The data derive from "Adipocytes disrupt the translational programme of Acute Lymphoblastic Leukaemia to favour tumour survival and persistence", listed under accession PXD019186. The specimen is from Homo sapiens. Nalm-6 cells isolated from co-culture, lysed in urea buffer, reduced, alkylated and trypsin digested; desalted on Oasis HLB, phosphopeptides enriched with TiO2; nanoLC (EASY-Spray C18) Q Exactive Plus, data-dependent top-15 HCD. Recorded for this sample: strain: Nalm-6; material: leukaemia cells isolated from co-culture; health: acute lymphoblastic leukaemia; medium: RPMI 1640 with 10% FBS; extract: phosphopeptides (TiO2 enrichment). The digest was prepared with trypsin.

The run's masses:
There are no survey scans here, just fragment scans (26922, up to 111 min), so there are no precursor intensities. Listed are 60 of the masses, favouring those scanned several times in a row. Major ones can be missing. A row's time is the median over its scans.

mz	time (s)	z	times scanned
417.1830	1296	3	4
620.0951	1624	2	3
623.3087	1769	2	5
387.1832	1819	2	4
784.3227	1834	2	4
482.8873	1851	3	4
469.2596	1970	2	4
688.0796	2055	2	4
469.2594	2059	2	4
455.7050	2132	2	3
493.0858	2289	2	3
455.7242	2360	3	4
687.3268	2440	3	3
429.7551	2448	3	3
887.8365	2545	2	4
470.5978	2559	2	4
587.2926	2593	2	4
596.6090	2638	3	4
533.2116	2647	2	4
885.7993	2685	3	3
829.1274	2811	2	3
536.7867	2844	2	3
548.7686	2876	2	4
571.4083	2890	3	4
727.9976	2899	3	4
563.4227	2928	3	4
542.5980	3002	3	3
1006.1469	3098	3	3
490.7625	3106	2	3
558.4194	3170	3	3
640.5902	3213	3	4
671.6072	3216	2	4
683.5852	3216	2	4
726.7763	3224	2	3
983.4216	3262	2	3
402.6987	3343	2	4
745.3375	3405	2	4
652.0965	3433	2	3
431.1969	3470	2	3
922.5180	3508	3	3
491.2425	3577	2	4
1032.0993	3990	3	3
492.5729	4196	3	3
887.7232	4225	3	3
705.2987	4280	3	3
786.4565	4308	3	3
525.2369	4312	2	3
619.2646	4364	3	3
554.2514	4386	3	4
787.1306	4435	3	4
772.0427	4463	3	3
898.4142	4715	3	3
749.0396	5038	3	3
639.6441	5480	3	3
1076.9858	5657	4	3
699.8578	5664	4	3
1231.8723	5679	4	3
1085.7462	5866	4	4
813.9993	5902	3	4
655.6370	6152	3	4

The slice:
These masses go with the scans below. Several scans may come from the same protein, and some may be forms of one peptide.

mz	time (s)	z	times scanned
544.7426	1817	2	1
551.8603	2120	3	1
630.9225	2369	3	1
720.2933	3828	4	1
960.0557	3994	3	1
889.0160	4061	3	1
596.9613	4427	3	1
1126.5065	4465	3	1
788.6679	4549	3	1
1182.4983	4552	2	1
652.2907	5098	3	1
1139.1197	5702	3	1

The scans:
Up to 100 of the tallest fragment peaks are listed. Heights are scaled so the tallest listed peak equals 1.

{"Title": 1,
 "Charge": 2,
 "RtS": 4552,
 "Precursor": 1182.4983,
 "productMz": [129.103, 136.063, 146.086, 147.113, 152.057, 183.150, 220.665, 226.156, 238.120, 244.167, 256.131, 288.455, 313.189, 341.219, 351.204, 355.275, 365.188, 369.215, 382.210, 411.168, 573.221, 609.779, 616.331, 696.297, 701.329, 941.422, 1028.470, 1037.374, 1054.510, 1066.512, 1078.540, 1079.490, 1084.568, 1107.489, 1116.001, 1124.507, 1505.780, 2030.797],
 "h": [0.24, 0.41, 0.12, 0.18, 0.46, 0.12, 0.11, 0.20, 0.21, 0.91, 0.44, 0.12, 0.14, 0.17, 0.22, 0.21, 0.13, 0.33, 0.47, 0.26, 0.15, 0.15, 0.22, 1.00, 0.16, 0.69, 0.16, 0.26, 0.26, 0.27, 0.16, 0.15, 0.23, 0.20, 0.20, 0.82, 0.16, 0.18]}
Assignments: 147.113 is y1 +K, 244.167 is y2 +P, 411.168 is y3 +S[+79.9663], 696.297 is y6 +PTS, 1037.374 is y9 +SSS[+79.9663], 369.215 is b4, 941.422 is b10, 1054.510 is b11 +L, 129.103 is y1-H2O, 226.156 is y2-H2O, 313.189 is y3-H3PO4, 351.204 is b4-H2O, 183.150 is a2, 341.219 is a4, 238.120 is PAS-H2O internal, 256.131 is PAS internal, 573.221 is PSGSED internal
Rank 1: LPASPSGSEDLSSVSSS[+79.9663]PTSS[+79.9663]PK
Est. probability: 50%
Runners-up: LPASPSGSEDLSSVS[+79.9663]SSPTSS[+79.9663]PK (20%); LPASPSGSEDLSS[+79.9663]VSSSPTSS[+79.9663]PK (10%); LPASPSGSEDLSSVSS[+79.9663]SPTSS[+79.9663]PK (5%); another sequence or form (15%)
The peaks do not settle the modification site.
From: KAT8 regulatory NSL complex subunit 3 (KANSL3, Q9P2N6)

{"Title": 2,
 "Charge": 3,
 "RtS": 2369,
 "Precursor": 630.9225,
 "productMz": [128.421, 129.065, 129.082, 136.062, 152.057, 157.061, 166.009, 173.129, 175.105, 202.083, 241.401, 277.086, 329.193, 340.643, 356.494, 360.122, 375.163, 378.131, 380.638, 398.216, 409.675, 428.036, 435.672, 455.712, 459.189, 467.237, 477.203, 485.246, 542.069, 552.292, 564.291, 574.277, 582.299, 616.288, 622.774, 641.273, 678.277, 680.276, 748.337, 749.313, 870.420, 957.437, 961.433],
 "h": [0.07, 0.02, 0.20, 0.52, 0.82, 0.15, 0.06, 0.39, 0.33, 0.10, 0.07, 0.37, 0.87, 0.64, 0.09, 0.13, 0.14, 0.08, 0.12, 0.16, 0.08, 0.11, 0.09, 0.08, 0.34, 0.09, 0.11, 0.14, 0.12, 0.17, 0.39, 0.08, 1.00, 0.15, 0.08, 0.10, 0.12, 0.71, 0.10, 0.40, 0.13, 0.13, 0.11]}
Assignments: 329.193 is y3 +PGR, 680.276 is y6 +PSS[+79.9663], 340.643 is y6++, 277.086 is b2 +M[+15.9949]E, 378.131 is b3 +T, 477.203 is b4 +V, 678.277 is b6 +SN, 749.313 is b7 +A, 398.216 is y4-H3PO4, 485.246 is y5-H3PO4, 582.299 is y6-H3PO4, 957.437 is y10-H3PO4, 360.122 is b3-H2O, 459.189 is b4-H2O, 202.083 is SN internal
Rank 1: M[+15.9949]ETVSNASSSSNPSS[+79.9663]PGR
Est. probability: 95%
Runners-up: -
From: Sister chromatid cohesion protein PDS5 homolog B (PDS5B, Q9NTI5)

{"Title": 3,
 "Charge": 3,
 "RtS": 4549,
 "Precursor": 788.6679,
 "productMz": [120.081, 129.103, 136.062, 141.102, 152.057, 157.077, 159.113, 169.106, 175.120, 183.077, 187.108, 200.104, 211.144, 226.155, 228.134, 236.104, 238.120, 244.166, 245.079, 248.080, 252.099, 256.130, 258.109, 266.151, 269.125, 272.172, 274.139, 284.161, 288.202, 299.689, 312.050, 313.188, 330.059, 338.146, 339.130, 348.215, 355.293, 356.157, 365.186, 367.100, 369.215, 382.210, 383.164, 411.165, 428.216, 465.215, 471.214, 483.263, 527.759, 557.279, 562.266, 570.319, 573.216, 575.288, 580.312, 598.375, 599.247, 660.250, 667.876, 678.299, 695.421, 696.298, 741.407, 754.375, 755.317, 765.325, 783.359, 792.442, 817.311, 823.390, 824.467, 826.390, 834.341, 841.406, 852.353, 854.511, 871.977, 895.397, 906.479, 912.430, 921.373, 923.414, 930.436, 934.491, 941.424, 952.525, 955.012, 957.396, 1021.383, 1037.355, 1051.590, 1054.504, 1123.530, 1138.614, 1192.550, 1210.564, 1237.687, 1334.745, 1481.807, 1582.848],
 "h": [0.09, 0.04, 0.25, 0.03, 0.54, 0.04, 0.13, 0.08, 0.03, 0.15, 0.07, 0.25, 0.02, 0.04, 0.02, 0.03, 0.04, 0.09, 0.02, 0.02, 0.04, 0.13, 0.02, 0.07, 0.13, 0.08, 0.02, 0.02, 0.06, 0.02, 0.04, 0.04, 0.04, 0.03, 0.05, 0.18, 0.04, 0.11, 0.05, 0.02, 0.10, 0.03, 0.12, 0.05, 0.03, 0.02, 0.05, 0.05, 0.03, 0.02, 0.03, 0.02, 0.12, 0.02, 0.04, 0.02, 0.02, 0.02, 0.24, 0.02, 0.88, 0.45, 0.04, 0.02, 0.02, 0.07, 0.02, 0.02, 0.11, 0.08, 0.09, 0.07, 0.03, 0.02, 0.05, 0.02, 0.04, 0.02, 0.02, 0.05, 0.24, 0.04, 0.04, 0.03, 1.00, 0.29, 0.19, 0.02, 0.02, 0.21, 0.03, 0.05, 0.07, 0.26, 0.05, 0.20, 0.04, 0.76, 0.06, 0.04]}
Assignments: 244.166 is y2 +PK, 411.165 is y3 +S[+79.9663], 599.247 is y5 +TS, 696.298 is y6 +P, 1037.355 is y9 +SSS[+79.9663], 834.341 is y15++, 211.144 is b2 +LP, 369.215 is b4 +AS, 826.390 is b9, 941.424 is b10 +D, 1054.504 is b11 +L, 129.103 is y1-H2O, 226.155 is y2-H2O, 313.188 is y3-H3PO4, 678.299 is y6-H2O, 765.325 is y7-H3PO4, 383.164 is y7-H3PO4++, 852.353 is y8-H3PO4, 923.414 is b10-H2O, 1123.530 is b12-H2O, 1210.564 is b13-H2O, 238.120 is PAS-H2O internal, 256.130 is PAS internal, 274.139 is SSV internal, 573.216 is PSGSED internal
Rank 1: LPASPSGSEDLSSVSSS[+79.9663]PTSS[+79.9663]PK
Est. probability: 95%
Runners-up: -
From: KAT8 regulatory NSL complex subunit 3 (KANSL3, Q9P2N6)

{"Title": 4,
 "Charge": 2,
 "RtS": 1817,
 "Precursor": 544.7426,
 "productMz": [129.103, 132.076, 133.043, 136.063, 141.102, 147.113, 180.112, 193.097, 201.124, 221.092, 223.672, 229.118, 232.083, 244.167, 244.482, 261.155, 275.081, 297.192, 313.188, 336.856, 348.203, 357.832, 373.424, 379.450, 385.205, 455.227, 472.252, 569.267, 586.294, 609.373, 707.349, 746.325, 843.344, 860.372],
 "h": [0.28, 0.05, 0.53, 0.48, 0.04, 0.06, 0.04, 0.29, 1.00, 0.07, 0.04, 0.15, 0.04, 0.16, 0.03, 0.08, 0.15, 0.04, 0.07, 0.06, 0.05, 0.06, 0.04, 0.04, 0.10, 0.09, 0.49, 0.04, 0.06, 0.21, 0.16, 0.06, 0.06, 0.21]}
Assignments: 147.113 is y1 +K, 261.155 is y2 +N, 472.252 is y4 +PN, 586.294 is y5 +N, 746.325 is y6 +C[+57.0215], 860.372 is y7 +N, 229.118 is b2 +DL, 129.103 is y1-H2O, 455.227 is y4-NH3, 569.267 is y5-NH3, 843.344 is y7-NH3, 201.124 is a2, 275.081 is NC[+57.0215] internal, 133.043 is C(cam) immonium
Rank 1: DLNC[+57.0215]NPNNK
Est. probability: 99%
Runners-up: -
From: TBC1 domain family member 4 (TBC1D4, O60343)

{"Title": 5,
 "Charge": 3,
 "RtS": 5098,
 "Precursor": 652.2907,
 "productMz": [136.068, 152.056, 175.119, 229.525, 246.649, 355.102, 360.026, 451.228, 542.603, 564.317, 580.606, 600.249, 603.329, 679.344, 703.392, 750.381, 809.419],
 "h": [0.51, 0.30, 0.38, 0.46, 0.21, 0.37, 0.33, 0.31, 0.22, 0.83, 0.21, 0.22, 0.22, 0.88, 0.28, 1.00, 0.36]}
Assignments: 175.119 is y1 +R, 451.228 is y3 +FE, 564.317 is y4 +I, 679.344 is y5 +D, 750.381 is y6 +A
Rank 1: HLS[+79.9663]SLTDNEQADIFER
Est. probability: 50%
Runners-up: HLSS[+79.9663]LTDNEQADIFER (25%); HLSSLT[+79.9663]DNEQADIFER (15%)
The peaks do not settle the modification site.
From: TBC1 domain family member 4 (TBC1D4, O60343)

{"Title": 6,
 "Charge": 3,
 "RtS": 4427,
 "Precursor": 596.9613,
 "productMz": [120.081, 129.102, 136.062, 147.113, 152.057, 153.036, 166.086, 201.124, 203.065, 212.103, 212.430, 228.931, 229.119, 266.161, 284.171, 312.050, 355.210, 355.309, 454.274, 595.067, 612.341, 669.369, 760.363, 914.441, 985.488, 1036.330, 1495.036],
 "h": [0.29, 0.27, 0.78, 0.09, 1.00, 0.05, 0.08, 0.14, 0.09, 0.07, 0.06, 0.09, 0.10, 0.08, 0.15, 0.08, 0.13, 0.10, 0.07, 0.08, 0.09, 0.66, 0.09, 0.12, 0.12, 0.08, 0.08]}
Assignments: 147.113 is y1 +K, 284.171 is y2 +H, 355.210 is y3 +A, 454.274 is y4 +V, 612.341 is y6 +GT, 669.369 is y7 +G, 914.441 is y9 +NM, 985.488 is y10 +A, 129.102 is y1-H2O, 266.161 is y2-H2O, 120.081 is F immonium
Rank 1: TGPSNSFLANMGGTVAHK
Est. probability: 90%
Runners-up: -
From: Splicing factor 45 (RBM17, Q96I25)

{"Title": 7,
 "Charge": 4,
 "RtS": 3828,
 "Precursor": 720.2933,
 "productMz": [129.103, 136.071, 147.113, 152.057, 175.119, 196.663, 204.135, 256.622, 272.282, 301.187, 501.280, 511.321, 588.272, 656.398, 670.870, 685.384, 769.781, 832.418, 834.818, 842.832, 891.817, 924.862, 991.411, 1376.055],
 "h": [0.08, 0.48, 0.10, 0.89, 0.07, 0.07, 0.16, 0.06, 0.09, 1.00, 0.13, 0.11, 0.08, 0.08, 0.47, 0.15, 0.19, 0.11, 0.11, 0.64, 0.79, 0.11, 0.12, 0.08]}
Assignments: 147.113 is y1 +K, 204.135 is y2 +G, 301.187 is y3 +P, 511.321 is y5 +PL, 685.384 is y7 +SS, 832.418 is y8 +M[+15.9949], 991.411 is b9, 769.781 is b13++, 891.817 is b15++ +ED, 129.103 is y1-H2O, 256.622 is b5-NH3++, 842.832 is b15-H3PO4++
Rank 1: GRLDSSEMDHS[+79.9663]ENEDYTM[+15.9949]SSPLPGK
Est. probability: 80%
Runners-up: another sequence or form (20%)
From: Sister chromatid cohesion protein PDS5 homolog B (PDS5B, Q9NTI5), if the peptide is right

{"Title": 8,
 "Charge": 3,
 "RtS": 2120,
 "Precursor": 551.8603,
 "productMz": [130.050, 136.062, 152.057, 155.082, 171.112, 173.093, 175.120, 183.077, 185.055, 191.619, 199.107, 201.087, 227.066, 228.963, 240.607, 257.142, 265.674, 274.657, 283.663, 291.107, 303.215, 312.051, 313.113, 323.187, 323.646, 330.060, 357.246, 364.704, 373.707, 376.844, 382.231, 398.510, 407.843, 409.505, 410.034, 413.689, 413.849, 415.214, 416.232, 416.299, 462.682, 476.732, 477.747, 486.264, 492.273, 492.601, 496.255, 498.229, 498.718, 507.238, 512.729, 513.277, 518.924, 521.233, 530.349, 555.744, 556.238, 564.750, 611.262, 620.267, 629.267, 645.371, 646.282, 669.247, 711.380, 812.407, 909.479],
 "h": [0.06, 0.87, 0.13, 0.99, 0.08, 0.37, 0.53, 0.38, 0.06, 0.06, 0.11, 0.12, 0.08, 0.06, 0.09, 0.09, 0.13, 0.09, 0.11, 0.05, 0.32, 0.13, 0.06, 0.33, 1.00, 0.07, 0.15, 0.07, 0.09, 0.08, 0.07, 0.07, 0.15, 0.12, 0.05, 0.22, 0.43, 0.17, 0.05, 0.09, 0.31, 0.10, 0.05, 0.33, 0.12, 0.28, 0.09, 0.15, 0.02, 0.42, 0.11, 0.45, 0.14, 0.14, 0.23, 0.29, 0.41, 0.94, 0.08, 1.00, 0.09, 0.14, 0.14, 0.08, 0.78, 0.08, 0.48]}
Assignments: 175.120 is y1 +R, 303.215 is y2 +K, 416.299 is y3 +I, 530.349 is y4 +N, 265.674 is y4++, 645.371 is y5 +D, 323.187 is y5++, 201.087 is b2 +EA, 415.214 is y7-H3PO4++, 183.077 is b2-H2O, 173.093 is a2
Rank 1: EAEDS[+79.9663]DS[+79.9663]DDNIKR
Est. probability: 99%
Runners-up: -
From: Protein IWS1 homolog (IWS1, Q96ST2)

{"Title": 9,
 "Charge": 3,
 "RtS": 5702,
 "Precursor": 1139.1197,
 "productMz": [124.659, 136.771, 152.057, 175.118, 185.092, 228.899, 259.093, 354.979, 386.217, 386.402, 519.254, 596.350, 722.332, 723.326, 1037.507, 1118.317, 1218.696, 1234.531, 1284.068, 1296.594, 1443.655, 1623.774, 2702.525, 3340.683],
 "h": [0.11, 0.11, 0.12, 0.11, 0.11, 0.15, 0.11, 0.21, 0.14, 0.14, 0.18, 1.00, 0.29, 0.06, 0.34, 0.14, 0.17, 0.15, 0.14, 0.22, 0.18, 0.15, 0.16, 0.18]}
Assignments: 175.118 is y1 +R, 386.217 is y3 +NP, 596.350 is y5 +PI, 1037.507 is y9, 519.254 is y9++, 1296.594 is y11 +C[+57.0215]V, 1443.655 is y12 +F, 722.332 is y12++, 259.093 is EE internal
Rank 1: EDEES[+79.9663]NEGDSDDTDLQIFC[+57.0215]VSC[+57.0215]GHPINPR
Est. probability: 25%
Runners-up: EDEESNEGDS[+79.9663]DDTDLQIFC[+57.0215]VSC[+57.0215]GHPINPR (25%); EDEESNEGDSDDT[+79.9663]DLQIFC[+57.0215]VSC[+57.0215]GHPINPR (10%); another sequence or form (40%)
The peaks do not settle the modification site.
From: CXXC-type zinc finger protein 1 (CXXC1, Q9P0U4), if the peptide is right

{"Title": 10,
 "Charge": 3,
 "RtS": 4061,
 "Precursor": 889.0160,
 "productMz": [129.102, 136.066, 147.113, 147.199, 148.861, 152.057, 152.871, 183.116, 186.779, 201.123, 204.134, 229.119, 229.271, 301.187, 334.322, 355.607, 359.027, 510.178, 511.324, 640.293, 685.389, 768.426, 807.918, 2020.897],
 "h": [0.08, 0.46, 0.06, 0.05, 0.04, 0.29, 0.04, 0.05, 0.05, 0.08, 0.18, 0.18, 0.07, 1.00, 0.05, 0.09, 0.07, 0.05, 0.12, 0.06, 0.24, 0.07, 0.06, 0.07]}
Assignments: 147.113 is y1 +K, 204.134 is y2 +G, 301.187 is y3 +P, 511.324 is y5 +PL, 685.389 is y7 +SS, 229.119 is b2 +LD, 129.102 is y1-H2O, 768.426 is y8-CH4SO, 201.123 is a2
Rank 1: LDS[+79.9663]SEMDHSENEDYTM[+15.9949]SSPLPGK
Est. probability: 20%
Runners-up: LDSSEM[+15.9949]DHSENEDY[+79.9663]TMSSPLPGK (15%); LDSSEM[+15.9949]DHS[+79.9663]ENEDYTMSSPLPGK (15%); LDSSEM[+15.9949]DHSENEDYT[+79.9663]MSSPLPGK (15%); another sequence or form (35%)
The peaks do not settle the modification site.
From: Sister chromatid cohesion protein PDS5 homolog B (PDS5B, Q9NTI5), if the peptide is right

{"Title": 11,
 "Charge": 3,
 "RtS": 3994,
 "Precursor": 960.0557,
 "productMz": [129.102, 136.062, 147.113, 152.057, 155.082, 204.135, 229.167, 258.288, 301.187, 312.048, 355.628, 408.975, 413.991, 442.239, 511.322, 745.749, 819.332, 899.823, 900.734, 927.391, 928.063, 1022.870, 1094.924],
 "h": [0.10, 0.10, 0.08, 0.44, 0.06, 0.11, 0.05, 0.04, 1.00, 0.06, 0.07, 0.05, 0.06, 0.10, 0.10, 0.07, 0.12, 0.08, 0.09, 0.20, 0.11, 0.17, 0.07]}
Assignments: 147.113 is y1 +K, 204.135 is y2 +G, 301.187 is y3 +P, 511.322 is y5 +PL, 442.239 is b4, 129.102 is y1-H2O, 927.391 is p-H3PO4+++, 155.082 is PG internal
Rank 1: GRLDSSEM[+15.9949]DHSENEDYTMSS[+79.9663]PLPGK
Est. probability: 20%
Runners-up: GRLDS[+79.9663]SEM[+15.9949]DHSENEDYTMSSPLPGK (10%); GRLDSSEM[+15.9949]DHS[+79.9663]ENEDYTMSSPLPGK (5%); GRLDSS[+79.9663]EM[+15.9949]DHSENEDYTMSSPLPGK (5%); another sequence or form (60%)
The peaks do not settle the modification site.
From: Sister chromatid cohesion protein PDS5 homolog B (PDS5B, Q9NTI5), if the peptide is right

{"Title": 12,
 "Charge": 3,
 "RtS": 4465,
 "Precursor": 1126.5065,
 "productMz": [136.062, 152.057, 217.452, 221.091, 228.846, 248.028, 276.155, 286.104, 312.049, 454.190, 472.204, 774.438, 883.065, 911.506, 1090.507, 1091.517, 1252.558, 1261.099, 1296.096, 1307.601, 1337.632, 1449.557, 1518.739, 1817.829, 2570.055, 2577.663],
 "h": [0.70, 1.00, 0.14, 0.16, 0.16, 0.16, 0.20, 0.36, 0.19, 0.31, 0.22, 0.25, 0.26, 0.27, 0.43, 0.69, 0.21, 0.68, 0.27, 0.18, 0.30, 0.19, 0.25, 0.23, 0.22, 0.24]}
Assignments: 276.155 is y2 +EK, 774.438 is y7, 911.506 is y8 +H, 1518.739 is y14, 1261.099 is y26++, 1252.558 is y26-NH3++, 286.104 is b3-H2O, 472.204 is b5-H2O
Rank 1: ESSVSVTS[+79.9663]PSGVSSSTSGGVSSTSNMHGSLLQEK
Est. probability: 25%
Runners-up: ESS[+79.9663]VSVTSPSGVSSSTSGGVSSTSNMHGSLLQEK (10%); ESSVS[+79.9663]VTSPSGVSSSTSGGVSSTSNMHGSLLQEK (10%); ES[+79.9663]SVSVTSPSGVSSSTSGGVSSTSNMHGSLLQEK (10%); another sequence or form (45%)
The peaks do not settle the modification site.
From: Nuclear receptor coactivator 3 (NCOA3, Q9Y6Q9), if the peptide is right

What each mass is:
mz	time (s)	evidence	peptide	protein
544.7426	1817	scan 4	DLNC[+57.0215]NPNNK	TBC1D4
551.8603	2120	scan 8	EAEDS[+79.9663]DS[+79.9663]DDNIKR	IWS1
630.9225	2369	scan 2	M[+15.9949]ETVSNASSSSNPSS[+79.9663]PGR	PDS5B
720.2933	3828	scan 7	GRLDSSEMDHS[+79.9663]ENEDYTM[+15.9949]SSPLPGK (uncertain)	PDS5B, if the peptide is right
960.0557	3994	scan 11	GRLDSSEM[+15.9949]DHSENEDYTMSS[+79.9663]PLPGK (only a guess)	PDS5B, if the peptide is right
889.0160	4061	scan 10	LDS[+79.9663]SEMDHSENEDYTM[+15.9949]SSPLPGK (only a guess)	PDS5B, if the peptide is right
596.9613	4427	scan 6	TGPSNSFLANMGGTVAHK	RBM17
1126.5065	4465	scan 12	ESSVSVTS[+79.9663]PSGVSSSTSGGVSSTSNMHGSLLQEK (only a guess)	NCOA3, if the peptide is right
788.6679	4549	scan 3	LPASPSGSEDLSSVSSS[+79.9663]PTSS[+79.9663]PK	KANSL3
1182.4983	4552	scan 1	LPASPSGSEDLSSVSSS[+79.9663]PTSS[+79.9663]PK (site uncertain)	KANSL3
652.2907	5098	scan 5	HLS[+79.9663]SLTDNEQADIFER (site uncertain)	TBC1D4
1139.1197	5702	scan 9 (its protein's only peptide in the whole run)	EDEES[+79.9663]NEGDSDDTDLQIFC[+57.0215]VSC[+57.0215]GHPINPR (only a guess)	CXXC1, if the peptide is right (rests on one peptide)

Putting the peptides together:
- Scans 4 and 5: 2 peptides of TBC1 domain family member 4 (TBC1D4, O60343). These scans cover residues 483-498 and 1283-1291 of its 1298 residues.